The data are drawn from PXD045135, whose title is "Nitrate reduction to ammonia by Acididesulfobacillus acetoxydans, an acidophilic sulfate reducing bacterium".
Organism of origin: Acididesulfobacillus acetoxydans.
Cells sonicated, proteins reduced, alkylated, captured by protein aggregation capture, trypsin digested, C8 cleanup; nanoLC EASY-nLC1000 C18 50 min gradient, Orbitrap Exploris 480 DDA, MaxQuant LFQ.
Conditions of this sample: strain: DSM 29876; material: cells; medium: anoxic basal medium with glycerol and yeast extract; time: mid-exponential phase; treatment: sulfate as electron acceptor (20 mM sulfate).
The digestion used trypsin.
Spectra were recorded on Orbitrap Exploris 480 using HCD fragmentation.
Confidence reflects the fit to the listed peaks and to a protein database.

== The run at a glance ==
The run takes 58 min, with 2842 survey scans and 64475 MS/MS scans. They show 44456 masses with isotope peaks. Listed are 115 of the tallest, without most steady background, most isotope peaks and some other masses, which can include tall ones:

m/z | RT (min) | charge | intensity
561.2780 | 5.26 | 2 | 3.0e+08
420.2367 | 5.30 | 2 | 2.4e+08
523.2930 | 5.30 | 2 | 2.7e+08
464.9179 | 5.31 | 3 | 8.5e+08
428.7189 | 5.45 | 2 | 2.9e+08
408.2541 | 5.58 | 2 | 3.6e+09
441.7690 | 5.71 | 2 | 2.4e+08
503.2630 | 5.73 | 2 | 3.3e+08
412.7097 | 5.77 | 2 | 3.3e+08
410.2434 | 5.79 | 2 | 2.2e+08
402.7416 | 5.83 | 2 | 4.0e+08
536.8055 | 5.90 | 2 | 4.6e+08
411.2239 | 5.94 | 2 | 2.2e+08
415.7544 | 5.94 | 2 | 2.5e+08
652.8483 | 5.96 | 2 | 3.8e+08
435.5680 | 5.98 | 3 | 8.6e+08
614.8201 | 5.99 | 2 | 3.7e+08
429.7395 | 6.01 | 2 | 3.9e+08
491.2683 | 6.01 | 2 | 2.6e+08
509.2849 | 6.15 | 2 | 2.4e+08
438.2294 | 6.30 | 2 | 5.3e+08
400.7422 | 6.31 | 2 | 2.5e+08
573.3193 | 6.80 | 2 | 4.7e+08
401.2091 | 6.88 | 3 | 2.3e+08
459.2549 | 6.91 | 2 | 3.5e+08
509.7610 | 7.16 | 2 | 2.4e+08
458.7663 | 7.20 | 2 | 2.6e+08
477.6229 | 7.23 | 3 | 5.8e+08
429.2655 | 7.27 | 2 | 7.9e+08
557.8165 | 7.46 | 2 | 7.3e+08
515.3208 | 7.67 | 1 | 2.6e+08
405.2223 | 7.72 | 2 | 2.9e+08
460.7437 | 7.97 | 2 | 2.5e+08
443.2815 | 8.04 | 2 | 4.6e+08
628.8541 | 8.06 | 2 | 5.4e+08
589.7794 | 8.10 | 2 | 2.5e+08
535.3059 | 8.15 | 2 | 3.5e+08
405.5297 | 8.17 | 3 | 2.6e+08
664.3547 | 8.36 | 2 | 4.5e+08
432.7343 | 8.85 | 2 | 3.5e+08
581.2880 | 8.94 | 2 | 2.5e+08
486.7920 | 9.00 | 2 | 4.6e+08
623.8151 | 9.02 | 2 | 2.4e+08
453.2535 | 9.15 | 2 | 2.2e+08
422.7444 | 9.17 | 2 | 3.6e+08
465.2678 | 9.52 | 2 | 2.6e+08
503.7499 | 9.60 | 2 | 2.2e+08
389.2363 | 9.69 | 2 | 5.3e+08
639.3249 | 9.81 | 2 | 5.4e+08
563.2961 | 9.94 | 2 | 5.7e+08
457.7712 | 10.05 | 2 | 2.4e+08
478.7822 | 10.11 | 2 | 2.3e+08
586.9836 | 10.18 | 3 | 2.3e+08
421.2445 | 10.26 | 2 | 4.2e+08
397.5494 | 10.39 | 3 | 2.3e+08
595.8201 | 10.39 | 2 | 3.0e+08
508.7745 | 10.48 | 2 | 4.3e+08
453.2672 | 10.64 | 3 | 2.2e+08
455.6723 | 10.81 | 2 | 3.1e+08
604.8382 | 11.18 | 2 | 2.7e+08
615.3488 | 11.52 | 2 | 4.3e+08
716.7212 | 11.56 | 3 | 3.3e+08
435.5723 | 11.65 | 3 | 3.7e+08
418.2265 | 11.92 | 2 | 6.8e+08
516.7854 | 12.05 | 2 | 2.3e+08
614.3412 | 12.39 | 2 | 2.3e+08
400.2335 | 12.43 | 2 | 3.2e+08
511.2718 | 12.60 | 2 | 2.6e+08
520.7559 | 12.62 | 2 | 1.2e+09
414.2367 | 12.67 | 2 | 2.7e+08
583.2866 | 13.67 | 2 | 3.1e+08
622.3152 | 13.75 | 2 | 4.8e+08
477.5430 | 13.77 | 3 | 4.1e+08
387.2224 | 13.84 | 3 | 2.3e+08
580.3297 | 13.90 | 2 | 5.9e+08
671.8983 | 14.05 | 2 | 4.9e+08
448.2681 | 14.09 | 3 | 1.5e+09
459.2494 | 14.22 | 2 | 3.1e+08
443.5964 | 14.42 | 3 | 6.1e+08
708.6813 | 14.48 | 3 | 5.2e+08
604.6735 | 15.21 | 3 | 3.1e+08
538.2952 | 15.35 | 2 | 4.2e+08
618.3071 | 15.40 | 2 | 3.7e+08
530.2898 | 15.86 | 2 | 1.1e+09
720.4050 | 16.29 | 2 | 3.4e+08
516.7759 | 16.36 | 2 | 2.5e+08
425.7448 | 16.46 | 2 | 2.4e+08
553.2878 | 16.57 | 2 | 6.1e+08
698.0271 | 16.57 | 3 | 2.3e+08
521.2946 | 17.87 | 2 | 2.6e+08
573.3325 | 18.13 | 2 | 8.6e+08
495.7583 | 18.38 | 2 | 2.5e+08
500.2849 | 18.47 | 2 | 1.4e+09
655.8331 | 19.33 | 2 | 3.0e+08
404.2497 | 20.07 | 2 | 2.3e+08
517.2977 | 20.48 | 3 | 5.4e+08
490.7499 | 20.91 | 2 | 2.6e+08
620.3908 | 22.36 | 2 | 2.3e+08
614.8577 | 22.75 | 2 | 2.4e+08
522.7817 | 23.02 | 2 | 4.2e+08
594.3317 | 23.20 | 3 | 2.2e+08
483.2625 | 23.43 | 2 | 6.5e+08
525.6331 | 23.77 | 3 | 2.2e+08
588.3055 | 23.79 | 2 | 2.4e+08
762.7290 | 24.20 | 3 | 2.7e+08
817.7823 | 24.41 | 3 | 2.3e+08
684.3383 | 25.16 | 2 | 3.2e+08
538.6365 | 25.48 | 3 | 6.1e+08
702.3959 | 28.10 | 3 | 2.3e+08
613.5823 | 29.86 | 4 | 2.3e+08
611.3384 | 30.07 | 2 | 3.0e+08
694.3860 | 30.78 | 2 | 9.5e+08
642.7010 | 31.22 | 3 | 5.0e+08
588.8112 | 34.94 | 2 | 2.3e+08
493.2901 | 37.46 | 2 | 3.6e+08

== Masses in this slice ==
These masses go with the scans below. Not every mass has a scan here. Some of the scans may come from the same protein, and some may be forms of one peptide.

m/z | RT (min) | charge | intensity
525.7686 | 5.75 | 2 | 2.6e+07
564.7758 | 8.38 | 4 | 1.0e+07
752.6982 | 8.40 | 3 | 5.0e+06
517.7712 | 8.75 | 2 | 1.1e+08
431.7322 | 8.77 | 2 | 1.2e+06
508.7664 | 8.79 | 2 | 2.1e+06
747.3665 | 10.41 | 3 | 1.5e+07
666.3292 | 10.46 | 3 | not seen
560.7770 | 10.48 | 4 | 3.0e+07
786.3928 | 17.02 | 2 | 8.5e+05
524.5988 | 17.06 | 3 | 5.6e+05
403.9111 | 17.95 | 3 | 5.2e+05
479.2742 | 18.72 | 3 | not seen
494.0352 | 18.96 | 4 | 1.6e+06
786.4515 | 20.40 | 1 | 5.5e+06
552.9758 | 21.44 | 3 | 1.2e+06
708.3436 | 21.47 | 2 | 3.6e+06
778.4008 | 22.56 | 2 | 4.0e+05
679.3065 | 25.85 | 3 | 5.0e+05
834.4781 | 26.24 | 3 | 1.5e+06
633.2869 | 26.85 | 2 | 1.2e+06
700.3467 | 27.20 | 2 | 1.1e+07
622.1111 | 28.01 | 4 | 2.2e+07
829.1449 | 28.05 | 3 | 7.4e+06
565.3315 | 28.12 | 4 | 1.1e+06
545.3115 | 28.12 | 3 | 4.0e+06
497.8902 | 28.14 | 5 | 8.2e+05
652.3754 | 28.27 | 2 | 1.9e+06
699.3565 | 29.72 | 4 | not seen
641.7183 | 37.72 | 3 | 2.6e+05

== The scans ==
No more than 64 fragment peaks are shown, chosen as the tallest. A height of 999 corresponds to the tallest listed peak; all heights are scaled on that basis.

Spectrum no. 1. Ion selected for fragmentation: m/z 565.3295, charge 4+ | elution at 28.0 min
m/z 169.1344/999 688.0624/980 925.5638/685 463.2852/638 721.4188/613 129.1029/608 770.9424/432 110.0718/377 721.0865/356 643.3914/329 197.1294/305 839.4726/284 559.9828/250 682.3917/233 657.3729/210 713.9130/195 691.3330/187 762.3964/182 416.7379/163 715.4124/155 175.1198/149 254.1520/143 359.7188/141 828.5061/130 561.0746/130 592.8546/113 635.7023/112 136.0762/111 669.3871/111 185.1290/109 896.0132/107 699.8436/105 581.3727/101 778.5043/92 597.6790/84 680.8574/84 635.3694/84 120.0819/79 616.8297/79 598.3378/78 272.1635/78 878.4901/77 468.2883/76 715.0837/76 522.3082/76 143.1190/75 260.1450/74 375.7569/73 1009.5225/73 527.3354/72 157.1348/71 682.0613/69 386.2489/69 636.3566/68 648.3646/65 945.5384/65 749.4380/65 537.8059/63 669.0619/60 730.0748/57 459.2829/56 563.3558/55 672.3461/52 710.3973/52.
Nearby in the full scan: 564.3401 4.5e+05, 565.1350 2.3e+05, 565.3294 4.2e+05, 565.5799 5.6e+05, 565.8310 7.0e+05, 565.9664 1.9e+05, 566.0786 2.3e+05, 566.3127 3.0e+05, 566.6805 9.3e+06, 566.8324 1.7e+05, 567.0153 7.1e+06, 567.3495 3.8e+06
Assignments: 110.07: immonium H, 169.13: a2, 175.12: y1, 197.13: b2, 254.15: b3, 260.15: internal MK, 272.16: internal GTL, 359.72: b7^2, 386.25: y7^2, 416.74: b8^2, 463.29: y9^2, 468.29: b5, 527.34: y10^2, 537.81: b10^2, 559.98: y15^3, 561.07: parent-17^4, 563.36: b6-18, 581.37: b6, 592.85: y11^2, 597.68: y16^3, 635.37: y17^3, 635.70: y17^3 M+1, 643.39: y6, 648.36: y12-18^2, 657.37: y12^2, 669.06: y18^3, 688.06: y19^3, 713.91: y13^2, 721.09: y20^3, 721.42: y20^3 M+1, 770.94: y14^2, 828.51: y8, 839.47: y15^2, 896.01: y16^2, 925.56: y9
Candidates:
1. PVGTLLHNIEMKPGKGAQLVR 99%
From: Large ribosomal subunit protein uL2 (rplB, A0A8S0WLR4)

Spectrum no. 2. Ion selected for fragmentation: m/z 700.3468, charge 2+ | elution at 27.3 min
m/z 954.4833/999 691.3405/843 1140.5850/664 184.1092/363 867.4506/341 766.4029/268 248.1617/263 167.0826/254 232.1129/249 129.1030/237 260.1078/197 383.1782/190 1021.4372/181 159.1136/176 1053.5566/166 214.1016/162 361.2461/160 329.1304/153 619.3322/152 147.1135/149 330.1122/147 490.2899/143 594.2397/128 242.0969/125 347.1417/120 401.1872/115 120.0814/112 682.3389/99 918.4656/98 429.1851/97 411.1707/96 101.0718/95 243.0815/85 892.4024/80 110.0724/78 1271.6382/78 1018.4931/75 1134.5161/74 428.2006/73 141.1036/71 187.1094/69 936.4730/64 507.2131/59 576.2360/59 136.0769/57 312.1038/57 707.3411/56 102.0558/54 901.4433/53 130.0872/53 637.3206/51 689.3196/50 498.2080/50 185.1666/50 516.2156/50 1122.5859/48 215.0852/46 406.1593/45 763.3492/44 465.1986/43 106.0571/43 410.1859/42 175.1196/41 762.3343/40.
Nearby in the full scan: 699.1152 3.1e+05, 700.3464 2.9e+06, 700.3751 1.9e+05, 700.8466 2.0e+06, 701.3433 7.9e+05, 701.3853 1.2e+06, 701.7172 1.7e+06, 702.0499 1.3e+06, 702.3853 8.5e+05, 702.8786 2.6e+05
Assignments: 101.07: a1, 102.06: immonium E, 120.08: immonium F, 129.10: y1-18, 130.09: y1-17, 147.11: y1, 159.11: internal SV-28, 187.11: internal SV, 232.11: a2, 242.10: b2-18, 243.08: b2-17, 248.16: y2, 260.11: b2, 329.13: b3-18, 330.11: b3-17, 347.14: b3, 361.25: y3, 428.20: b4-18, 429.19: b4-17, 465.20: internal STFE, 490.29: y4, 507.21: internal TFEE, 516.22: b5-17, 619.33: y5, 691.34: parent-18^2, 763.35: b7-18, 766.40: y6, 867.45: y7, 936.47: y8-18, 954.48: y8, 1021.44: b9-18, 1053.56: y9, 1134.52: b10-18, 1140.59: y10
Candidates:
1. QMSVSTFEEITK 99%
From: Large ribosomal subunit protein uL2 (rplB, A0A8S0WLR4)

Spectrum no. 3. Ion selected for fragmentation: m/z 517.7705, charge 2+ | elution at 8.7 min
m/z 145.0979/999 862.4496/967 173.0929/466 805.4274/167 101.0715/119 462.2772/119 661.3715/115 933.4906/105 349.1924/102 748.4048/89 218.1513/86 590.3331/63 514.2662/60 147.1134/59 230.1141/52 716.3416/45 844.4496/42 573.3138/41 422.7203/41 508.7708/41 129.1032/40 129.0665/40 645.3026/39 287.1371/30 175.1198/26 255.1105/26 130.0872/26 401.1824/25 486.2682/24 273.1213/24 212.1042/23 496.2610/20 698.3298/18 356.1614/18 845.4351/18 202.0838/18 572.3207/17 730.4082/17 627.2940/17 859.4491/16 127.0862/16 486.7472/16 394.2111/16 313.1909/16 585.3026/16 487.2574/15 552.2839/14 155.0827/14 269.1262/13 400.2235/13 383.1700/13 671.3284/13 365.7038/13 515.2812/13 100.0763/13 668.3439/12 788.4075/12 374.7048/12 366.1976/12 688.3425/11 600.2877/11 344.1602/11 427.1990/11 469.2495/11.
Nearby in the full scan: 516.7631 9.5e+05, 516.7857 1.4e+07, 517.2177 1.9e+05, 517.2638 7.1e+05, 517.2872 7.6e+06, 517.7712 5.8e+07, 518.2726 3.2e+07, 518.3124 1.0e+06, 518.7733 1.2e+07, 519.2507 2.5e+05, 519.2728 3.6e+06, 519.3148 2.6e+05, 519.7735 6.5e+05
Assignments: 101.07: immonium Q, 129.07: internal AG, 129.10: y1-18, 130.09: y1-17, 145.10: a2, 147.11: y1, 155.08: b2-18, 173.09: b2, 202.08: internal GGS, 212.10: b3-18, 218.15: y2, 230.11: b3, 269.13: b4-18, 273.12: internal AGGS, 287.14: b4, 313.19: internal AQL, 344.16: internal GSAQ, 349.19: y3, 356.16: b5-18, 365.70: y7-18^2, 366.20: y7-17^2, 374.70: y7^2, 394.21: y8-18^2, 400.22: internal SAQL, 422.72: y9-18^2, 427.20: b6-18, 462.28: y4, 508.77: parent-18^2, 573.31: y5-17, 590.33: y5, 661.37: y6, 668.34: b8-18, 748.40: y7, 788.41: y8-17, 805.43: y8, 862.45: y9, 933.49: y10
Candidates:
1. TAGGSAQLMAK 99%
From: Large ribosomal subunit protein uL2 (rplB, A0A8S0WLR4)

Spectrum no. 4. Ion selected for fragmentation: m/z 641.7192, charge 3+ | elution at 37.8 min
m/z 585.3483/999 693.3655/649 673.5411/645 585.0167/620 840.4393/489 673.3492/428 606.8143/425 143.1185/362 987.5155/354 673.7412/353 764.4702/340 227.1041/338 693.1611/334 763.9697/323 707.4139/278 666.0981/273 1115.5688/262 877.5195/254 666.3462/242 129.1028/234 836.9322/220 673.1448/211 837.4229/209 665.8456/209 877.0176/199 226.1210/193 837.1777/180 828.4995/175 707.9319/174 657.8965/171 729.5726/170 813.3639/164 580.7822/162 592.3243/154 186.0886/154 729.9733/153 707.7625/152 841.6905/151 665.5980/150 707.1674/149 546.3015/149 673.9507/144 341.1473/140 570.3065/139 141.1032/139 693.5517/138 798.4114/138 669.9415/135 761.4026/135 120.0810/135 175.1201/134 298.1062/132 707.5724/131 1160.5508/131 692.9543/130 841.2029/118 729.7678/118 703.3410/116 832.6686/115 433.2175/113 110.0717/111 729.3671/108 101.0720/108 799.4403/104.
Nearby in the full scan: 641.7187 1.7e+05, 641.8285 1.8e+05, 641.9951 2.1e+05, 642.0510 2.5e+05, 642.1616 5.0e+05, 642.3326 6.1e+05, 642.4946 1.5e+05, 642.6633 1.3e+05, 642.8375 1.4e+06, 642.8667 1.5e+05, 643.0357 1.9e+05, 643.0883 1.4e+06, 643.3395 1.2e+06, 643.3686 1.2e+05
Assignments: 143.12: a2, 175.12: y1, 585.02: y15^3, 585.35: y5-18, 657.90: y11^2, 763.97: y13^2, 764.47: y13^2 M+1, 828.50: y14^2, 877.02: y15^2, 877.52: y15^2 M+1
Candidates:
1. GLPEIVIDLEKIKSNVR 90%
From: Alanine racemase (DEACI_3794, A0A8S0X205)

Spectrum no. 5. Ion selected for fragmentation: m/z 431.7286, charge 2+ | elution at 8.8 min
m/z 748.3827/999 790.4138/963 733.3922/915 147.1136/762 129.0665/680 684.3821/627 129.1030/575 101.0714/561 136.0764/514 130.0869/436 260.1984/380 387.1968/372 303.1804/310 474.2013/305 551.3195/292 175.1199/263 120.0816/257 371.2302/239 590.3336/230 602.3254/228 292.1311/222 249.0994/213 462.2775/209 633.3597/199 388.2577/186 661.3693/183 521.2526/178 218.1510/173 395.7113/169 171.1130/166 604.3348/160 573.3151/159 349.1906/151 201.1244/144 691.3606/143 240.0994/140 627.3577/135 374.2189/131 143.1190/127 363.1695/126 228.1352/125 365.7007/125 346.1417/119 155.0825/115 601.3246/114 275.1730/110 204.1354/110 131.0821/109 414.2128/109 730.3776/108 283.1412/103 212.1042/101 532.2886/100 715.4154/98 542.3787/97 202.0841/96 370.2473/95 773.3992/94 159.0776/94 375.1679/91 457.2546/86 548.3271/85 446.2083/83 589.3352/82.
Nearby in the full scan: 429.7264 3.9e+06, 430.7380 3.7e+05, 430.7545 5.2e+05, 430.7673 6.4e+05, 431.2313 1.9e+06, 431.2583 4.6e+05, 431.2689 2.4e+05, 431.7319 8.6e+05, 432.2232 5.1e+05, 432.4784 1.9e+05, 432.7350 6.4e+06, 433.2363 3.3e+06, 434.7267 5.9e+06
Compared with scan 3, this peptide measures about 172.08 Da lighter. Recurring here: scan 3's y1, y2, y3, y4, y5 and y6.
Assignments: 101.07: immonium Q, 129.10: y1-18, 130.09: y1-17, 147.11: y1, 201.12: y2-17, 202.08: b3, 218.15: y2, 349.19: y3, 365.70: y7-18^2, 462.28: y4, 573.32: y5-17, 590.33: y5, 661.37: y6, 730.38: y7-18
Candidates:
1. GGSAQLMAK 99%
From: Large ribosomal subunit protein uL2 (rplB, A0A8S0WLR4)

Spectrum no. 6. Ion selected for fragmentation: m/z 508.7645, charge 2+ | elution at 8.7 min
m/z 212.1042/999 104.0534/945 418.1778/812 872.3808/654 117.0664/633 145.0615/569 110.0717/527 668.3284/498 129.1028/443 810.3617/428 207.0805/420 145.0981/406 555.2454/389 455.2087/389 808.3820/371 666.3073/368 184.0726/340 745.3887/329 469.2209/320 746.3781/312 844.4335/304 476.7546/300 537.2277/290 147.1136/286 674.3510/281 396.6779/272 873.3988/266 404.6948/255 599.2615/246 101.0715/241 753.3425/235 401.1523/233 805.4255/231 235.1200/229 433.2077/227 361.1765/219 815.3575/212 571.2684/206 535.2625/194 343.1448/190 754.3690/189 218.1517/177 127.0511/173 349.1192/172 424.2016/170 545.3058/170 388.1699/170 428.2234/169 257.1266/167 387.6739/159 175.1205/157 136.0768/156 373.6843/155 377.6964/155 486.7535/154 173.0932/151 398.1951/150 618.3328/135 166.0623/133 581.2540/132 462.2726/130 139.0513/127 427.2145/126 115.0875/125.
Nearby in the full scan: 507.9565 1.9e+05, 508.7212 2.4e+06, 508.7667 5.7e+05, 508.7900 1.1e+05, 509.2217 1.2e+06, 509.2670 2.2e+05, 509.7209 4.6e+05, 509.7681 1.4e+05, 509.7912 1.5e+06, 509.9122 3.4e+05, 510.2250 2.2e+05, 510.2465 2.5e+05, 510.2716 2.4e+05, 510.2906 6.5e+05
Assignments: 101.07: immonium Q, 104.05: immonium M, 129.10: y1-18, 145.10: a2, 147.11: y1, 166.06: internal GGS(-18.01)-18, 173.09: b2, 184.07: internal GGS(-18.01), 212.10: b3-18, 218.15: y2, 462.27: y4, 555.25: b7, 668.33: b8, 844.43: y9
Candidates:
1. TAGGS(-18.01)AQLMAK 40%
2. T(-18.01)AGGSAQLMAK 10%
3. none of these 50%
Too few site-determining ions to place the modification firmly.
From: Large ribosomal subunit protein uL2 (rplB, A0A8S0WLR4), if the peptide is right

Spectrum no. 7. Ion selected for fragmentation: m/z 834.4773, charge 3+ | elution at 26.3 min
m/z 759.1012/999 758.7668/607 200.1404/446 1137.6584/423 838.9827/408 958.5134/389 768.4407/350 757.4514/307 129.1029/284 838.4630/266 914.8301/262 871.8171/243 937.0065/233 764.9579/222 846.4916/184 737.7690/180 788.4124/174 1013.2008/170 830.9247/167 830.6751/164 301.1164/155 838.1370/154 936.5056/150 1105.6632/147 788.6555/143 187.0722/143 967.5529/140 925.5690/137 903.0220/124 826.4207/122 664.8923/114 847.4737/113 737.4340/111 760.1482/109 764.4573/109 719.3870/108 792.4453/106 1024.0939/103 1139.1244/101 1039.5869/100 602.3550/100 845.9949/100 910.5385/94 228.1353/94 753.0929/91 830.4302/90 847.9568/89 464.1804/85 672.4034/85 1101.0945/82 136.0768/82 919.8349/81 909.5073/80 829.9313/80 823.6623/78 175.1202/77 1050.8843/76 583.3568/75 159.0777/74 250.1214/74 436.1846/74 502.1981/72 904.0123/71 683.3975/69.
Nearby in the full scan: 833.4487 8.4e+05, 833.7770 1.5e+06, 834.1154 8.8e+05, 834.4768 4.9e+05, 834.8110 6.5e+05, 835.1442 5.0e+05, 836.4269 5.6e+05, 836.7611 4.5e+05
Assignments: 175.12: y1, 200.14: a2, 228.14: b2, 758.77: y21^3, 759.10: y21^3 M+1, 838.46: y15-18^2, 847.47: y15^2, 904.01: y16^2, 925.57: y9, 958.51: b18^2, 1039.59: y19^2, 1137.66: y21^2
Candidates:
1. NIPVGTLLHNIEM(+15.99)KPGKGAQLVR 90%
From: Large ribosomal subunit protein uL2 (rplB, A0A8S0WLR4)

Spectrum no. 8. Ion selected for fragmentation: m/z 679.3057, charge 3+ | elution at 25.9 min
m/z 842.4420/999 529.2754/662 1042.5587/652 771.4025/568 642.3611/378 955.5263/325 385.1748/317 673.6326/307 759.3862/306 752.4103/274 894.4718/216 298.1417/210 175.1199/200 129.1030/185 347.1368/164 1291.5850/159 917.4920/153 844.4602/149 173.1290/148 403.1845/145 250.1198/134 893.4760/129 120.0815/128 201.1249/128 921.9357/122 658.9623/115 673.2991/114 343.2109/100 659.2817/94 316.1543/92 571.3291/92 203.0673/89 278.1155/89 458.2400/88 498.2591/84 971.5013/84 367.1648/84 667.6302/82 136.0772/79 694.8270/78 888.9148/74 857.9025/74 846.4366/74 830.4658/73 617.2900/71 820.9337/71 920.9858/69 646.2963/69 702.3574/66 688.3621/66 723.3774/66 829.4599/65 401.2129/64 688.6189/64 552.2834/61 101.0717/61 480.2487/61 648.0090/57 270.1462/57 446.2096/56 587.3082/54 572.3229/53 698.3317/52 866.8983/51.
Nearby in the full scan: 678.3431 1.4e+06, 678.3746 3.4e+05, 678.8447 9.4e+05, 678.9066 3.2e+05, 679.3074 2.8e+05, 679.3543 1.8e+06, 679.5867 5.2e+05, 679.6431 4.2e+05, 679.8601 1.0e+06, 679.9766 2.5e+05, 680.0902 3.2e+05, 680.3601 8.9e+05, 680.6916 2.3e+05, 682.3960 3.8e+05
Assignments: 101.07: a1, 120.08: immonium F, 175.12: y1, 347.14: b3, 401.21: y3, 446.21: b4, 617.29: y5, 673.30: parent-18^3, 673.63: parent-17^3, 846.44: y7, 888.91: y15^2
Candidates:
1. QMSVSTFEEITKSEPER plus a calcium ion in place of two protons (+37.947 Da), site not determined 40%
2. none of these 60%
From: Large ribosomal subunit protein uL2 (rplB, A0A8S0WLR4), if the peptide is right

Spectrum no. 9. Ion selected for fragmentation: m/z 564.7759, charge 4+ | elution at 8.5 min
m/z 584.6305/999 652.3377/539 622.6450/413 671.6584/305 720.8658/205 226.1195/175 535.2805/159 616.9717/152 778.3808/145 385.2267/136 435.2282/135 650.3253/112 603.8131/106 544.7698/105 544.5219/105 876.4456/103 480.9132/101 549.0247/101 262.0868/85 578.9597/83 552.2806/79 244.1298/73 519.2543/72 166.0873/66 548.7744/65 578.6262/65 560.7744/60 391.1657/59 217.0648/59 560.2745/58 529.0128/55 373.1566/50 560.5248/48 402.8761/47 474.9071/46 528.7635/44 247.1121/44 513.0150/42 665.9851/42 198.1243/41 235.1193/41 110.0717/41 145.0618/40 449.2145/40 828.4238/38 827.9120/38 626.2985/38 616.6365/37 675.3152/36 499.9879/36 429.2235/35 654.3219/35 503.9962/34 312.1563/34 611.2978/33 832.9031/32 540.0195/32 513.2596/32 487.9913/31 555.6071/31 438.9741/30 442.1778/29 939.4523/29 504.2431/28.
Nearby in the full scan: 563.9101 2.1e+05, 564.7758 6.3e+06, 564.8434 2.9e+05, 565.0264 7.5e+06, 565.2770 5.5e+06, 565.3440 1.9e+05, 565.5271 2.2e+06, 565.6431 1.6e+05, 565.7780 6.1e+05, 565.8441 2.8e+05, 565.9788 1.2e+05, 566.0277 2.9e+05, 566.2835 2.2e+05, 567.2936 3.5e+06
Assignments: 110.07: immonium H, 145.06: b2, 226.12: b3-18, 235.12: internal HP, 244.13: b3, 247.11: internal VM(+15.99), 262.09: internal M(+15.99)N, 312.16: internal PVD, 373.16: b4-18, 385.23: y7^2, 391.17: b4, 402.88: y12^3, 435.23: y13^3, 449.21: internal PVDH, 480.91: y14^3, 504.00: y19^4, 504.24: y19^4 M+1, 519.25: y15^3, 528.76: y20^4, 529.01: y20^4 M+1, 535.28: y11^2, 548.77: parent-64^4, 549.02: parent-64^4 M+1, 552.28: y16^3, 560.27: parent-18^4, 560.52: parent-17^4, 560.77: parent-17^4 M+1, 584.63: y17^3, 603.81: y12^2, 622.65: y18^3, 652.34: y13^2, 671.66: y19^3, 720.87: y14^2, 778.38: y15^2, 827.91: y16^2, 876.45: y17^2
Candidates:
1. GSVM(+15.99)NPVDHPHGGGEGRNPIGR 99%
From: Large ribosomal subunit protein uL2 (rplB, A0A8S0WLR4)

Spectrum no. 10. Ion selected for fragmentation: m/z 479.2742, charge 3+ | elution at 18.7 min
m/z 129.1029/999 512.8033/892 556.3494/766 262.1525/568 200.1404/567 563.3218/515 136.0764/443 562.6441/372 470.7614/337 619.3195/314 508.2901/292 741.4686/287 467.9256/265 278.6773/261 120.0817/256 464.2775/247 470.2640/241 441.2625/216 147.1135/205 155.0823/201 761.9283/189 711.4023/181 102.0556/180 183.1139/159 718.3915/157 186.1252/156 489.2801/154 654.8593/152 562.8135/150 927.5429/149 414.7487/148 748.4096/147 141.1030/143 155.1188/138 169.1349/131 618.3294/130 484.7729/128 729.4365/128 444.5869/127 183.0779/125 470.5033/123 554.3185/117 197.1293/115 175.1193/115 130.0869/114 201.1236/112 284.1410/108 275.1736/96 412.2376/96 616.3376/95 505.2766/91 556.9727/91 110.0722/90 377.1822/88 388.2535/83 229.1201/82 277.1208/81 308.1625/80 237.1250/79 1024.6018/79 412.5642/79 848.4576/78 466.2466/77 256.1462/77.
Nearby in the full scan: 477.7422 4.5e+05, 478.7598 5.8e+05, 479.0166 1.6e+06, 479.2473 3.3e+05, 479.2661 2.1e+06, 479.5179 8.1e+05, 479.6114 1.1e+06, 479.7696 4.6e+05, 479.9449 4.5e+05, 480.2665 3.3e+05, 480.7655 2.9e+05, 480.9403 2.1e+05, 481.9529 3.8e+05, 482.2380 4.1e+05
Assignments: 129.10: y1-18, 130.09: y1-17, 147.11: y1, 200.14: y2-18, 201.12: y2-17, 275.17: y3, 278.68: y6^2, 388.25: y4, 441.26: y13^3, 464.28: y9^2, 512.80: y10^2, 554.32: y11-18^2, 556.35: y6, 563.32: y11^2, 741.47: y8, 927.54: y9, 1024.60: y10
Candidates:
1. NPVTPWGKPALGAK 99%
From: Large ribosomal subunit protein uL2 (rplB, A0A8S0WLR4)
Likely co-fragmented peptide: NIYTILRSPHVNKDSR/4 at m/z 479.02, with 175.12: y1, 262.15: y2, 377.18: y3, 505.28: y4, 619.32: y5, 718.39: y6

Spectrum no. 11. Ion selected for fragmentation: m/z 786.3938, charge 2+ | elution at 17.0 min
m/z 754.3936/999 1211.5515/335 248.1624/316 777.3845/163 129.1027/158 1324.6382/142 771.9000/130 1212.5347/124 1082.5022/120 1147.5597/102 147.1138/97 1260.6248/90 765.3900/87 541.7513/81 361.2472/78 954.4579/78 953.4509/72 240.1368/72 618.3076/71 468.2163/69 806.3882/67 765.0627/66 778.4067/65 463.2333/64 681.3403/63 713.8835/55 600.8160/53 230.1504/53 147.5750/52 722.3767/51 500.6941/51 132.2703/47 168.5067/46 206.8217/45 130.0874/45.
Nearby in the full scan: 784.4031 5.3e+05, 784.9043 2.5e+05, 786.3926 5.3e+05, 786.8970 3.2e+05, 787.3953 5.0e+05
Against scan 2, the neutral mass is about 172.09 Da heavier. Shared peaks include that scan's y1, y2 and y3.
Assignments: 129.10: y1-18, 130.09: y1-17, 147.11: y1, 230.15: y2-18, 248.16: y2, 361.25: y3, 541.75: b9^2, 618.31: b5, 754.39: parent-64^2, 777.38: parent-18^2, 806.39: b7, 953.45: b8, 954.46: b8 M+1, 1082.50: b9, 1211.55: b10, 1260.62: b11-64, 1324.64: b11
Candidates:
1. RQM(+15.99)SVSTFEEITK 99%
From: Large ribosomal subunit protein uL2 (rplB, A0A8S0WLR4)

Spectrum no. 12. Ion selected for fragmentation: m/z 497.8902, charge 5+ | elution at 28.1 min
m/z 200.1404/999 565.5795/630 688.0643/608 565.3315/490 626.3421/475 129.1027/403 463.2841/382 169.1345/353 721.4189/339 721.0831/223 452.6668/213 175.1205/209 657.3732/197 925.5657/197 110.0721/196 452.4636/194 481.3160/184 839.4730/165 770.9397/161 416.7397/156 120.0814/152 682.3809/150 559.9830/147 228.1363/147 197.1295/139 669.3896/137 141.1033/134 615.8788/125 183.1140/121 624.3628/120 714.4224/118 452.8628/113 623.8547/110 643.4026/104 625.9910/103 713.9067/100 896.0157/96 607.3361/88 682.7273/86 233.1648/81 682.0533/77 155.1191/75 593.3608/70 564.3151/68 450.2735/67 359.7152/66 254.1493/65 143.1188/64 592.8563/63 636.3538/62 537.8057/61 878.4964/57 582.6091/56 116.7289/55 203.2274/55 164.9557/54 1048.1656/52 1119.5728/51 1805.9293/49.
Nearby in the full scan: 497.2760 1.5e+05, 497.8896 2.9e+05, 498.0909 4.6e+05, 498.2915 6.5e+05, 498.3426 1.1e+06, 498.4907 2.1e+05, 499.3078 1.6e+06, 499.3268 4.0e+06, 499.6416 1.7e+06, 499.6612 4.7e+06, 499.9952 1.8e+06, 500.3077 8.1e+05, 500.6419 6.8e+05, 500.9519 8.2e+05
Against scan 7, the neutral mass is about 16.00 Da lighter. The peaks in common include scan 7's b2, y1 and y9. Moved by the same mass, divided by the ion's charge: scan 7's y15^2 to 839.47, y16^2 to 896.02.
Assignments: 110.07: immonium H, 175.12: y1, 200.14: a2, 228.14: b2, 452.46: y21^5, 452.67: y21^5 M+1, 463.28: y9^2, 559.98: y15^3, 564.32: b6-18, 592.86: y11^2, 593.36: y11^2 M+1, 657.37: y12^2, 688.06: y19^3, 721.08: y20^3, 721.42: y20^3 M+1, 770.94: y14^2, 839.47: y15^2, 896.02: y16^2, 925.57: y9
Candidates:
1. NIPVGTLLHNIEMKPGKGAQLVR 99%
From: Large ribosomal subunit protein uL2 (rplB, A0A8S0WLR4)

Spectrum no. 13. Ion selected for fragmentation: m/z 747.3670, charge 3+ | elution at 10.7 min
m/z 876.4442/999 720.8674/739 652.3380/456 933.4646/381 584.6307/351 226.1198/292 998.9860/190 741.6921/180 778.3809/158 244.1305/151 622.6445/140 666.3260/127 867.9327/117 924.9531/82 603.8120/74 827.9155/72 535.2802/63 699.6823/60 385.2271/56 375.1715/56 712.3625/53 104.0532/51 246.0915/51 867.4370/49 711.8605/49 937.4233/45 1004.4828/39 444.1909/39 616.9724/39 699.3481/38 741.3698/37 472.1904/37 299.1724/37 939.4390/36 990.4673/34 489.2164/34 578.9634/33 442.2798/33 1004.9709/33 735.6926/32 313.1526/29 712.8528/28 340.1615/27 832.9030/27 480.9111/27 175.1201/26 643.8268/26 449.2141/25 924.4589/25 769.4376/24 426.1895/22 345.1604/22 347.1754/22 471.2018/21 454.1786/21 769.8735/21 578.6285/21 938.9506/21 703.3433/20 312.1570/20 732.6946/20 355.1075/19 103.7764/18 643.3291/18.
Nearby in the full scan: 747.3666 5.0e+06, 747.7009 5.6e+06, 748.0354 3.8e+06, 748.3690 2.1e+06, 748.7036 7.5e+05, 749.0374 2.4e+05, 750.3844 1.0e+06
Against scan 9, this peptide measures about 16.00 Da lighter. Shared peaks include that scan's y7^2, y11^2, y12^2, y13^2, y14^2, y15^2, y16^2 and y17^2. Moved by the same mass, divided by the ion's charge: that scan's b4 to 375.17, y19^3 to 666.33.
Assignments: 104.05: immonium M, 175.12: y1, 226.12: b3-18, 244.13: b3, 246.09: internal MN, 312.16: internal PVD, 345.16: internal VMN, 347.18: a4, 375.17: b4, 385.23: y7^2, 442.28: y4, 449.21: internal PVDH, 471.20: b5-18, 472.19: b5-17, 489.22: b5, 535.28: y11^2, 603.81: y12^2, 643.33: y13-18^2, 643.83: y13-17^2, 652.34: y13^2, 666.33: y19^3, 699.35: y20^3, 699.68: y20^3 M+1, 711.86: y14-18^2, 712.36: y14-18^2 M+1, 720.87: y14^2, 741.37: parent-18^3, 741.69: parent-17^3, 769.87: y15-17^2, 778.38: y15^2, 827.92: y16^2, 867.44: y17-18^2, 867.93: y17-17^2, 876.44: y17^2, 924.46: y18-18^2, 924.95: y18-17^2, 933.46: y18^2, 937.42: b9, 939.44: b19-18^2, 990.47: y19-17^2, 998.99: y19^2, 1004.97: b20^2
Candidates:
1. GSVMNPVDHPHGGGEGRNPIGR 99%
From: Large ribosomal subunit protein uL2 (rplB, A0A8S0WLR4)

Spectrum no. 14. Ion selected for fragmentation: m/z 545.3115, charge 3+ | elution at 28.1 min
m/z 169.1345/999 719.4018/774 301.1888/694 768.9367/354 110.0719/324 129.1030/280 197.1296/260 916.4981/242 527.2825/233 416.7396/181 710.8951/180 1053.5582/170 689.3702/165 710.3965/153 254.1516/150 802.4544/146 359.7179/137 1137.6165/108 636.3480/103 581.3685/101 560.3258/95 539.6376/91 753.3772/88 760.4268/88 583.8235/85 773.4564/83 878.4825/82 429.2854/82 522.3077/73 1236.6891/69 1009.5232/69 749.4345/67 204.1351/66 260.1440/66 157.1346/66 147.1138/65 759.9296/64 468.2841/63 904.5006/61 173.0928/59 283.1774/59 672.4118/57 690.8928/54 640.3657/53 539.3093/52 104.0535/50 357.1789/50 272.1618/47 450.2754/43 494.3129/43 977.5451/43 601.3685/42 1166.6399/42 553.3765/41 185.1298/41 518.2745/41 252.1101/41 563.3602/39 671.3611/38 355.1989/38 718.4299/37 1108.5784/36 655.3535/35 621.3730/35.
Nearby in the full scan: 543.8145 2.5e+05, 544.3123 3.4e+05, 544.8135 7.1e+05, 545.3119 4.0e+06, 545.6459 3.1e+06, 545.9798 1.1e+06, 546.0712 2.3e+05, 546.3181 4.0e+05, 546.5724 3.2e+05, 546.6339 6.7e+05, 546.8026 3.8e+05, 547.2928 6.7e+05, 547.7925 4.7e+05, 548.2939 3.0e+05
Against scan 1, the neutral mass is about 624.38 Da lighter. The peaks in common include scan 1's b2, b3, b5, b6, b7^2 and b8^2. Moved by the same mass, divided by the ion's charge: that scan's y8 to 204.14 (y2 here), y9 to 301.19 (y3 here), y15^2 to 527.28 (y9^2 here), y16^2 to 583.82 (y10^2 here).
Assignments: 104.05: immonium M, 110.07: immonium H, 129.10: y1-18, 147.11: y1, 169.13: a2, 197.13: b2, 204.14: y2, 252.11: internal HN, 254.15: b3, 260.14: internal MK, 272.16: internal GTL, 283.18: y3-18, 301.19: y3, 355.20: b4, 357.18: internal NIE, 359.72: b7^2, 416.74: b8^2, 429.29: y4, 450.28: b5-18, 468.28: b5, 518.27: y9-18^2, 527.28: y9^2, 539.31: parent-18^3, 539.64: parent-17^3, 553.38: a6, 560.33: y5, 563.36: b6-18, 581.37: b6, 583.82: y10^2, 640.37: y11^2, 671.36: y6-18, 689.37: y6, 690.89: y12^2, 710.40: y13-18^2, 710.90: y13-17^2, 718.43: b7, 719.40: y13^2, 759.93: y14-18^2, 760.43: y14-17^2, 768.94: y14^2, 802.45: y7, 916.50: y8, 1053.56: y9, 1166.64: y10
Candidates:
1. PVGTLLHNIEMKPGK 99%
From: Large ribosomal subunit protein uL2 (rplB, A0A8S0WLR4)

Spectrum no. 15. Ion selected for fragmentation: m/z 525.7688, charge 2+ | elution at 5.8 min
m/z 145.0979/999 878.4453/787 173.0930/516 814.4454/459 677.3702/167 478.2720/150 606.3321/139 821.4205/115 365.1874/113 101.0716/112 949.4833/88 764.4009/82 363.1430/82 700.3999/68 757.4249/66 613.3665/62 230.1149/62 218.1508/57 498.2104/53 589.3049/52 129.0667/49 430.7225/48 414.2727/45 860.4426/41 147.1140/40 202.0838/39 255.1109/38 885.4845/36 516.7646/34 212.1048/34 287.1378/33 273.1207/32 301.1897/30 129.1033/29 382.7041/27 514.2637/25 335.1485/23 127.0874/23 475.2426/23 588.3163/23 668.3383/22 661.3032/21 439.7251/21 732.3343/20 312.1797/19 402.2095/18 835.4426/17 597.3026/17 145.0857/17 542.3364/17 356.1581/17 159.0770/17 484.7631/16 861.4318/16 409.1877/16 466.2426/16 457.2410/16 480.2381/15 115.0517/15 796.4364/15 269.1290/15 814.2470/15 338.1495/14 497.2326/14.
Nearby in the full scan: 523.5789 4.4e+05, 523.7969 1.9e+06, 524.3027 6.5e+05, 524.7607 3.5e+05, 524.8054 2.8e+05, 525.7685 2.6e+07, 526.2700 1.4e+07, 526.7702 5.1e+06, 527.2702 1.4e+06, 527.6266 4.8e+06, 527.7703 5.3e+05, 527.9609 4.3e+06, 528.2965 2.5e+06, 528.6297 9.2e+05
Relative to scan 3, this peptide measures about 16.00 Da heavier. Shared peaks include scan 3's b2, b3, b4, y1 and y2. Shifted by that mass: that scan's y3 to 365.19, y4 to 478.27, y5 to 606.33, y6 to 677.37, y7 to 764.40.
Assignments: 101.07: immonium Q, 115.05: internal GG, 129.07: internal AG, 129.10: y1-18, 145.10: a2, 147.11: y1, 159.08: internal SA, 173.09: b2, 202.08: internal GGS, 212.10: b3-18, 218.15: y2, 230.11: b3, 269.13: b4-18, 273.12: internal AGGS, 287.14: b4, 301.19: y3-64, 356.16: b5-18, 365.19: y3, 382.70: y7^2, 402.21: y8-18^2, 414.27: y4-64, 430.72: y9-18^2, 439.73: y9^2, 466.24: y10-18^2, 475.24: y10^2, 478.27: y4, 516.76: parent-18^2, 542.34: y5-64, 589.30: y5-17, 606.33: y5, 613.37: y6-64, 668.34: b8-18, 677.37: y6, 700.40: y7-64, 757.42: y8-64, 764.40: y7, 814.45: y9-64, 821.42: y8, 860.44: y9-18, 878.45: y9, 885.48: y10-64, 949.48: y10
Candidates:
1. TAGGSAQLM(+15.99)AK 99%
From: Large ribosomal subunit protein uL2 (rplB, A0A8S0WLR4)

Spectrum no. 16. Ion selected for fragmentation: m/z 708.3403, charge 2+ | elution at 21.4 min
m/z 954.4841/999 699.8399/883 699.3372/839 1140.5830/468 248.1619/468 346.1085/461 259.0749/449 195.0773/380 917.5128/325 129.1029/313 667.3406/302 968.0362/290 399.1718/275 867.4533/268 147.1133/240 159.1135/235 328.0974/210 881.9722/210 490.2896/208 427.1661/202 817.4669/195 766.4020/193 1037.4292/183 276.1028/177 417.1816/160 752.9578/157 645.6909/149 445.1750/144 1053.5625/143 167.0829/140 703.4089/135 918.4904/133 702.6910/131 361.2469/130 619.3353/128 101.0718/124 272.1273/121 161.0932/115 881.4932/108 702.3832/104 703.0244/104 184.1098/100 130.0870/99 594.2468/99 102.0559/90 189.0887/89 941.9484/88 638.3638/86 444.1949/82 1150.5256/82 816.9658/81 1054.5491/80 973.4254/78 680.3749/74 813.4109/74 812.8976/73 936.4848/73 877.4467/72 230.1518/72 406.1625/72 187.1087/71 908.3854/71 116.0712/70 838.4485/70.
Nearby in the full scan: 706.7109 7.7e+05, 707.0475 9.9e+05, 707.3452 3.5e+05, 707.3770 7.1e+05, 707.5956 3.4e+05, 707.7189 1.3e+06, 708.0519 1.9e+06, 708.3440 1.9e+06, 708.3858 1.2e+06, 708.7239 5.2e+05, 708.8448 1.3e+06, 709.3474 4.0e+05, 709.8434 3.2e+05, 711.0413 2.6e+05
Against scan 2, the neutral mass is about 15.99 Da heavier. The peaks in common include scan 2's y2, y3, y4, y5, y6, y7, y8 and y10. Shifted by that mass: scan 2's b2 to 276.10.
Assignments: 101.07: a1, 102.06: immonium E, 129.10: y1-18, 130.09: y1-17, 147.11: y1, 159.11: internal SV-28, 161.09: internal ST-28, 187.11: internal SV, 189.09: internal ST, 230.15: y2-18, 248.16: y2, 259.07: b2-17, 276.10: b2, 346.11: b3-17, 361.25: y3, 406.16: internal FEE, 444.19: b4-18, 445.18: b4-17, 490.29: y4, 619.34: y5, 699.34: parent-18^2, 699.84: parent-18^2 M+1, 766.40: y6, 867.45: y7, 908.39: b8-18, 954.48: y8, 1037.43: b9-18, 1140.58: y10, 1150.53: b10-18
Candidates:
1. QM(+15.99)SVSTFEEITK 99%
From: Large ribosomal subunit protein uL2 (rplB, A0A8S0WLR4)

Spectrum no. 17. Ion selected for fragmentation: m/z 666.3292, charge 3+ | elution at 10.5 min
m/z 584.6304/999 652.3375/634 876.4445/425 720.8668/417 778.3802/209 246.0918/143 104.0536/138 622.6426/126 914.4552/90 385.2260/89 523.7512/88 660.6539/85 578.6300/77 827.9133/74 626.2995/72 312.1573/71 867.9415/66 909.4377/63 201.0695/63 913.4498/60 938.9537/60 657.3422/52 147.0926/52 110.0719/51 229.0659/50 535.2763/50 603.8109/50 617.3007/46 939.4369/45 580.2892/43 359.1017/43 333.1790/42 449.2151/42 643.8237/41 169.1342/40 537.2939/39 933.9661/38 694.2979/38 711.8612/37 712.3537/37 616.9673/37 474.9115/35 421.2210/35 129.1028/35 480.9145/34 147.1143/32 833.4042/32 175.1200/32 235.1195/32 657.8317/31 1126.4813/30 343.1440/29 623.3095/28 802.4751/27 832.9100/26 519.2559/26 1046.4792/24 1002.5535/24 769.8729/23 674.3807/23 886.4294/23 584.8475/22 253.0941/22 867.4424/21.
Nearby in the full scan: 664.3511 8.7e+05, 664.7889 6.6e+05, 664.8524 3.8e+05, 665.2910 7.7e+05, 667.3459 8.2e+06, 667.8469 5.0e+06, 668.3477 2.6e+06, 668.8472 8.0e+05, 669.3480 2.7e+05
Against scan 13, the neutral mass is about 243.11 Da lighter. The peaks in common include that scan's y7^2, y11^2, y12^2, y13^2, y14^2, y15^2, y16^2 and y17^2. Moved by the same mass: scan 13's b9 to 694.30 (b6 here).
Assignments: 104.05: immonium M, 110.07: immonium H, 175.12: y1, 229.07: b2-17, 235.12: internal HP, 246.09: b2, 253.09: internal DH, 312.16: internal PVD, 343.14: b3, 385.23: y7^2, 449.22: internal PVDH, 535.28: y11^2, 584.63: y17^3, 603.81: y12^2, 622.64: y18^3, 643.82: y13-17^2, 652.34: y13^2, 660.65: parent-17^3, 694.30: b6, 711.86: y14-18^2, 712.35: y14-17^2, 720.87: y14^2, 769.87: y15-17^2, 778.38: y15^2, 827.91: y16^2, 867.44: y17-18^2, 876.44: y17^2
Candidates:
1. MNPVDHPHGGGEGRNPIGR 99%
From: Large ribosomal subunit protein uL2 (rplB, A0A8S0WLR4)

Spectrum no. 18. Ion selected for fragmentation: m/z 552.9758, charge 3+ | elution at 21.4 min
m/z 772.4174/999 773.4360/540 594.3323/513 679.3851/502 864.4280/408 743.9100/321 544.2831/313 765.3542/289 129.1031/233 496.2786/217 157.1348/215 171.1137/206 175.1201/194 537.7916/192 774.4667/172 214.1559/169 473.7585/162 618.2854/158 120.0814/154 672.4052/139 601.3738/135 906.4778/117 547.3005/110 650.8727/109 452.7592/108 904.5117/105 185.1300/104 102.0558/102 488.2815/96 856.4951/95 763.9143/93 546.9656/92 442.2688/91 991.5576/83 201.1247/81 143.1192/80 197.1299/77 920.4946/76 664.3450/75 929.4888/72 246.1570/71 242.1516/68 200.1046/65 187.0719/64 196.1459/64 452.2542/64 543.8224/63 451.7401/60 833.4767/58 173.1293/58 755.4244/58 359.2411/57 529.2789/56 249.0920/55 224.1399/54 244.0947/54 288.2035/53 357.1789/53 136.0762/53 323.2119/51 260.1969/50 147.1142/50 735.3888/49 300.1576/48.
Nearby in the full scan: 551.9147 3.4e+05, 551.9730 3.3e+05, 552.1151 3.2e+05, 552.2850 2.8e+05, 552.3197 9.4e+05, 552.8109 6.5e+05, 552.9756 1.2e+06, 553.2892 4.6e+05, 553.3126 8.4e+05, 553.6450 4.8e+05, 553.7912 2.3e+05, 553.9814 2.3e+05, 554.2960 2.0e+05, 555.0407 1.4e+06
Assignments: 102.06: immonium E, 143.12: a2, 171.11: b2, 173.13: internal SI-28, 175.12: y1, 187.07: internal GE, 201.12: internal SI, 214.16: internal LQ-28, 242.15: internal LQ, 244.09: internal GEG, 300.16: b3, 357.18: b4, 452.25: b5-18, 473.76: y8^2, 529.28: y9-17^2, 537.79: y9^2, 547.30: parent-17^3, 594.33: y10^2, 650.87: y11^2, 679.39: y12^2, 735.39: y13-17^2, 743.91: y13^2, 772.42: y14^2, 929.49: y8-17
Candidates:
1. LGEGILQGTESIQRR 99%
From: Alanine racemase (DEACI_3794, A0A8S0X205)

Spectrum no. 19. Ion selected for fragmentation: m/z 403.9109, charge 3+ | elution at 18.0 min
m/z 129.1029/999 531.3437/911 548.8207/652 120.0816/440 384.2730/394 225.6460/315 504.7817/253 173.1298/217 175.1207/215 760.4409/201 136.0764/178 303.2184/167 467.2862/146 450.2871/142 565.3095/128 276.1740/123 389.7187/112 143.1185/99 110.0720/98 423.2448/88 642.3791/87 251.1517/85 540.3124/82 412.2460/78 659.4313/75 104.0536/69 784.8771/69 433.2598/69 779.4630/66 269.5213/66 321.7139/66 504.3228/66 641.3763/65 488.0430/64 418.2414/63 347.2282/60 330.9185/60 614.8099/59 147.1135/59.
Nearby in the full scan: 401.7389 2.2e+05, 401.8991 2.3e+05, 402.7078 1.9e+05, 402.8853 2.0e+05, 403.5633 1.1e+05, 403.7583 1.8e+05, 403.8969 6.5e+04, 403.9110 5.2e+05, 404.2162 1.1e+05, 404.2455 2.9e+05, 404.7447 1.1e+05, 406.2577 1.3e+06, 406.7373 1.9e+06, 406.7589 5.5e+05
Assignments: 120.08: immonium F, 136.08: immonium Y, 175.12: y1, 225.65: y3^2, 303.22: y2, 433.26: b3, 450.29: y3, 467.29: y7^2, 540.31: y8-17^2, 548.82: y8^2, 565.31: y4, 760.44: b6
Candidates:
1. LYRVIDFKR 99%
From: Large ribosomal subunit protein uL2 (rplB, A0A8S0WLR4)

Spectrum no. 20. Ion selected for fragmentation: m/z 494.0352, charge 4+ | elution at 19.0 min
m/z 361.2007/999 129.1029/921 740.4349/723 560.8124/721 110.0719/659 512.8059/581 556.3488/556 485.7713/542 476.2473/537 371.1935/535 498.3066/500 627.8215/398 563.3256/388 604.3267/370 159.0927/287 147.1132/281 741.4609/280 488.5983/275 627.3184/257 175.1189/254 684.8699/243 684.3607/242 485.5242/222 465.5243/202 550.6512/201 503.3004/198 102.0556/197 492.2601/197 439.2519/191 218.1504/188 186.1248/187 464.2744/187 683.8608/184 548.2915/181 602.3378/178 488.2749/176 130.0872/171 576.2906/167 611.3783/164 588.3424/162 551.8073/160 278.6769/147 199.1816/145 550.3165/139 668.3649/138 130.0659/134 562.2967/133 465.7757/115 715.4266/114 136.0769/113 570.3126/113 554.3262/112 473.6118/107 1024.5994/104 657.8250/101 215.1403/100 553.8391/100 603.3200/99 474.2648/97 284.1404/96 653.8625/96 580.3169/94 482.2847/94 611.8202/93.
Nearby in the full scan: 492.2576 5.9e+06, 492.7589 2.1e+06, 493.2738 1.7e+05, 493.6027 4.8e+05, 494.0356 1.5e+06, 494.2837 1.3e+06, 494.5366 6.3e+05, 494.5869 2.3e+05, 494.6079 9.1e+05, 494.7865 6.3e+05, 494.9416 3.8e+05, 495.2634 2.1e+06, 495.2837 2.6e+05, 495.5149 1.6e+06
Compared with scan 10, this peptide measures about 537.31 Da heavier. The peaks in common include that scan's y1, y6, y6^2, y8, y9^2, y10, y10^2 and y11^2.
Assignments: 129.10: y1-18, 130.09: y1-17, 147.11: y1, 159.09: immonium W, 218.15: y2, 278.68: y6^2, 464.27: y9^2, 465.52: y18^4, 465.78: y18^4 M+1, 512.81: y10^2, 550.32: y16^3, 550.65: y16^3 M+1, 554.33: y11-18^2, 556.35: y6, 563.33: y11^2, 741.46: y8, 1024.60: y10
Candidates:
1. NPIGRNPVTPWGKPALGAK 90%
From: Large ribosomal subunit protein uL2 (rplB, A0A8S0WLR4)

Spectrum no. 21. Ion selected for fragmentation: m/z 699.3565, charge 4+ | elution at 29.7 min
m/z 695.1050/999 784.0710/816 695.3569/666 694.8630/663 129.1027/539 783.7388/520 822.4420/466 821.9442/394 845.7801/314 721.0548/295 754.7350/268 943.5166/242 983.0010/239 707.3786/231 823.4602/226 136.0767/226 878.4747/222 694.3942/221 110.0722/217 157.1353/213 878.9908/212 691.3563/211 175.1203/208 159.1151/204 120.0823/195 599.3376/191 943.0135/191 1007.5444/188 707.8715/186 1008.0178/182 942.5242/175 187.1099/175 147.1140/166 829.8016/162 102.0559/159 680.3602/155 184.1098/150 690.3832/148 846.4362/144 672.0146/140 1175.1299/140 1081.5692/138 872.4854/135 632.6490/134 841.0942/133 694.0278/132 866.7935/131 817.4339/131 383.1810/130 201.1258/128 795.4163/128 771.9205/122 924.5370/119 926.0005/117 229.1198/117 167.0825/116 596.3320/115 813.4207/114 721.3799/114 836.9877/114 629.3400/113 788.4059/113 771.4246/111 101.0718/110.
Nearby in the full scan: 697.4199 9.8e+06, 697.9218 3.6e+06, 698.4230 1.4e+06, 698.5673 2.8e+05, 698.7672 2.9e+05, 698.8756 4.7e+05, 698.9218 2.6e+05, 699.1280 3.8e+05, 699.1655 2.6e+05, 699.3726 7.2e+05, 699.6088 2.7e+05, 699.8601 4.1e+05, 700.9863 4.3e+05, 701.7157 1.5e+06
Assignments: 101.07: a1, 102.06: immonium E, 120.08: immonium F, 175.12: y1, 599.34: y10^2, 672.01: y17^3, 691.36: b12^2, 694.86: parent-18^4, 695.11: parent-17^4, 695.36: parent-17^4 M+1, 707.38: y12^2, 721.05: y18^3, 754.74: y19^3, 771.42: y13^2, 771.92: y13^2 M+1, 783.74: y20^3, 784.07: y20^3 M+1, 813.42: y14-17^2, 821.94: y14^2, 822.44: y14^2 M+1, 845.78: y22^3, 878.47: y15^2, 943.01: y16^2, 943.52: y16^2 M+1, 1007.54: y17^2, 1175.13: y20^2
Candidates:
1. QMSVSTFEEITKSEPERSLTEPLR 99%
From: Large ribosomal subunit protein uL2 (rplB, A0A8S0WLR4)

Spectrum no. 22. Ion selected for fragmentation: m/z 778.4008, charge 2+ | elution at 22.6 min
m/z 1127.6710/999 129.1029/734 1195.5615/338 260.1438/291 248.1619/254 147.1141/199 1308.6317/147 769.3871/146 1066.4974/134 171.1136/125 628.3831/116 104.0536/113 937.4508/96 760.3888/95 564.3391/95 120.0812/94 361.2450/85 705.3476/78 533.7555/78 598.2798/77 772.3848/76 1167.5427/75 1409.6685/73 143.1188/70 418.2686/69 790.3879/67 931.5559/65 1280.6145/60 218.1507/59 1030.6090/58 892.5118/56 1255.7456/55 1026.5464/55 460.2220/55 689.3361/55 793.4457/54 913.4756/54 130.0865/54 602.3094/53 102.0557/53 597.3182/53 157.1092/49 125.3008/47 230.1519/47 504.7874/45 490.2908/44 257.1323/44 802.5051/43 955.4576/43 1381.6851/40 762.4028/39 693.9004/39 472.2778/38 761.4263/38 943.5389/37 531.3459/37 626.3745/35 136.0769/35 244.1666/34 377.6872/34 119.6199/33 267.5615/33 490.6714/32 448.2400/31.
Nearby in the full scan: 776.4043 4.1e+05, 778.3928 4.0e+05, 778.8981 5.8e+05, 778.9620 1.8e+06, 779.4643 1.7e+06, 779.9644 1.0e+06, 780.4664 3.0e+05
Against scan 11, the neutral mass is about 15.99 Da lighter. The peaks in common include that scan's y1, y2 and y3. Moved by the same mass, divided by the ion's charge: that scan's b5 to 602.31, b7 to 790.39, b8 to 937.45, b9 to 1066.50, b9^2 to 533.76.
Assignments: 102.06: immonium E, 104.05: immonium M, 120.08: immonium F, 129.10: y1-18, 130.09: y1-17, 147.11: y1, 230.15: y2-18, 248.16: y2, 361.25: y3, 460.22: b8-18^2, 472.28: y4-18, 490.29: y4, 533.76: b9^2, 598.28: b10^2, 602.31: b5, 689.34: b6, 705.35: b12^2, 769.39: parent-18^2, 772.38: b7-18, 790.39: b7, 937.45: b8, 1066.50: b9, 1195.56: b10, 1308.63: b11, 1381.69: y12-18, 1409.67: b12
Candidates:
1. RQMSVSTFEEITK 99%
From: Large ribosomal subunit protein uL2 (rplB, A0A8S0WLR4)
Likely co-fragmented peptide: AVMKPVEGTILTVAK/2 at m/z 778.96, with 171.11: b2, 218.15: y2, 418.27: y4, 626.37: b6, 802.51: y8, 931.56: y9, 1127.67: y11

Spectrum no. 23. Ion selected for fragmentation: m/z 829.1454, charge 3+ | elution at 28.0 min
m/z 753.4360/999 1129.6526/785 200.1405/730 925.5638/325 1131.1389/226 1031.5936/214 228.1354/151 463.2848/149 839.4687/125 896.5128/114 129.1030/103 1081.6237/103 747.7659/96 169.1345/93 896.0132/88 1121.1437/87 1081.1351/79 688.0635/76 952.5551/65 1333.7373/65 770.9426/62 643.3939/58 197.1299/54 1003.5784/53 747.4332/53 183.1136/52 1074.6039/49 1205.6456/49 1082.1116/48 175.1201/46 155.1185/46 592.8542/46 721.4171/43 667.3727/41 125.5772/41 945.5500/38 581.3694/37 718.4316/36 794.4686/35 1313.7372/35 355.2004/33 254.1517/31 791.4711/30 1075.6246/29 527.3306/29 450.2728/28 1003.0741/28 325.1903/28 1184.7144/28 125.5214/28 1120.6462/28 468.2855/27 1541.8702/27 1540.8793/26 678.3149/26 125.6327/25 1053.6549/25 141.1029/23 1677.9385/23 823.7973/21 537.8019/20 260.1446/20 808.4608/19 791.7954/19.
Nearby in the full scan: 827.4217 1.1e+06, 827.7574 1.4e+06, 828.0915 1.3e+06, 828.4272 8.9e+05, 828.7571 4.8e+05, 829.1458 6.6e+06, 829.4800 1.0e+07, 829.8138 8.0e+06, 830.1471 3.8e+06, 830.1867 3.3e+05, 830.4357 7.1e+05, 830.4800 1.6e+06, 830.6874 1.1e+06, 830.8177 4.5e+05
The same neutral mass as scan 12, at another charge and at about the same time. Shared peaks include that scan's b2, y1, y9, y9^2, y11^2, y14^2, y15^2 and y16^2.
Assignments: 169.13: internal PV-28, 175.12: y1, 197.13: internal PV, 200.14: a2, 228.14: b2, 254.15: internal PVG, 260.14: internal MK, 325.19: b3, 355.20: internal PVGT, 463.28: y9^2, 468.29: internal PVGTL, 527.33: y10^2, 581.37: internal PVGTLL, 592.85: y11^2, 643.39: y6, 753.44: y21^3, 770.94: y14^2, 791.47: b8-17, 839.47: y15^2, 896.01: y16^2, 896.51: y16^2 M+1, 925.56: y9, 945.55: b9, 952.56: y17^2, 1003.07: y18^2, 1003.58: y18^2 M+1, 1031.59: y19^2, 1053.65: y10, 1081.14: y20^2, 1120.65: y21-18^2, 1121.14: y21-17^2, 1129.65: y21^2, 1184.71: y11, 1313.74: y12, 1540.88: y14, 1541.87: y14 M+1, 1677.94: y15
Candidates:
1. NIPVGTLLHNIEMKPGKGAQLVR 99%
From: Large ribosomal subunit protein uL2 (rplB, A0A8S0WLR4)

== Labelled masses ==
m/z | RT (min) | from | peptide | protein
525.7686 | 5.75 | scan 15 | TAGGSAQLM(+15.99)AK | rplB
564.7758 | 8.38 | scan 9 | GSVM(+15.99)NPVDHPHGGGEGRNPIGR | rplB
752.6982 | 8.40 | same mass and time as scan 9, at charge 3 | GSVM(+15.99)NPVDHPHGGGEGRNPIGR | rplB
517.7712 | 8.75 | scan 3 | TAGGSAQLMAK | rplB
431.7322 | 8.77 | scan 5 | GGSAQLMAK | rplB
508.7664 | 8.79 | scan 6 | TAGGS(-18.01)AQLMAK (only a guess) | rplB, if the peptide is right
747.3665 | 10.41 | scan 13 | GSVMNPVDHPHGGGEGRNPIGR | rplB
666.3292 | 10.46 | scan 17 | MNPVDHPHGGGEGRNPIGR | rplB
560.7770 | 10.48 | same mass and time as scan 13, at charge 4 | GSVMNPVDHPHGGGEGRNPIGR | rplB
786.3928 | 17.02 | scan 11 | RQM(+15.99)SVSTFEEITK | rplB
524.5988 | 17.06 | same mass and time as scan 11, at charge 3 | RQM(+15.99)SVSTFEEITK | rplB
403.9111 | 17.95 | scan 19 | LYRVIDFKR | rplB
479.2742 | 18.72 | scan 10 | NPVTPWGKPALGAK | rplB
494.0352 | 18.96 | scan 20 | NPIGRNPVTPWGKPALGAK | rplB
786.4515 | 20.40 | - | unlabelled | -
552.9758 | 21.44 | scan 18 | LGEGILQGTESIQRR | Alanine racemase (A0A8S0X205)
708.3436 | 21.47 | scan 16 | QM(+15.99)SVSTFEEITK | rplB
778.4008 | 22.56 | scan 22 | RQMSVSTFEEITK | rplB
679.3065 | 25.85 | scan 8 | QMSVSTFEEITKSEPER and a calcium ion in place of two protons (+37.947 Da), position not fixed by the fragments (only a guess) | rplB, if the peptide is right
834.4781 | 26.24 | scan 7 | NIPVGTLLHNIEM(+15.99)KPGKGAQLVR | rplB
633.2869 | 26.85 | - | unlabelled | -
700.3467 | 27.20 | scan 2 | QMSVSTFEEITK | rplB
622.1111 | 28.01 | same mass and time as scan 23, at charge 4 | NIPVGTLLHNIEMKPGKGAQLVR | rplB
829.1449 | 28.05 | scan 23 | NIPVGTLLHNIEMKPGKGAQLVR | rplB
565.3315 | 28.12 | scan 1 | PVGTLLHNIEMKPGKGAQLVR | rplB
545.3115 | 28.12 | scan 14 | PVGTLLHNIEMKPGK | rplB
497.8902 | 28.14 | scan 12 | NIPVGTLLHNIEMKPGKGAQLVR | rplB
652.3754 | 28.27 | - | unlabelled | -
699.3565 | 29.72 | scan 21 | QMSVSTFEEITKSEPERSLTEPLR | rplB
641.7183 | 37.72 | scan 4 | GLPEIVIDLEKIKSNVR | Alanine racemase (A0A8S0X205)

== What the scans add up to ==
- Scans 1, 2, 3, 5, 7, 9, 10, 11, 12, 13, 14, 15, 16, 17, 19, 20, 21, 22 and 23: 13 peptides of Large ribosomal subunit protein uL2 (rplB, A0A8S0WLR4). These scans cover residues 14-38, 61-69, 134-167 and 222-257 of its 275 residues. Scans 6 and 8 may belong here too.
- Scans 4 and 18: 2 peptides of Alanine racemase (DEACI_3794, A0A8S0X205). These scans cover residues 2-18 and 220-234 of its 354 residues.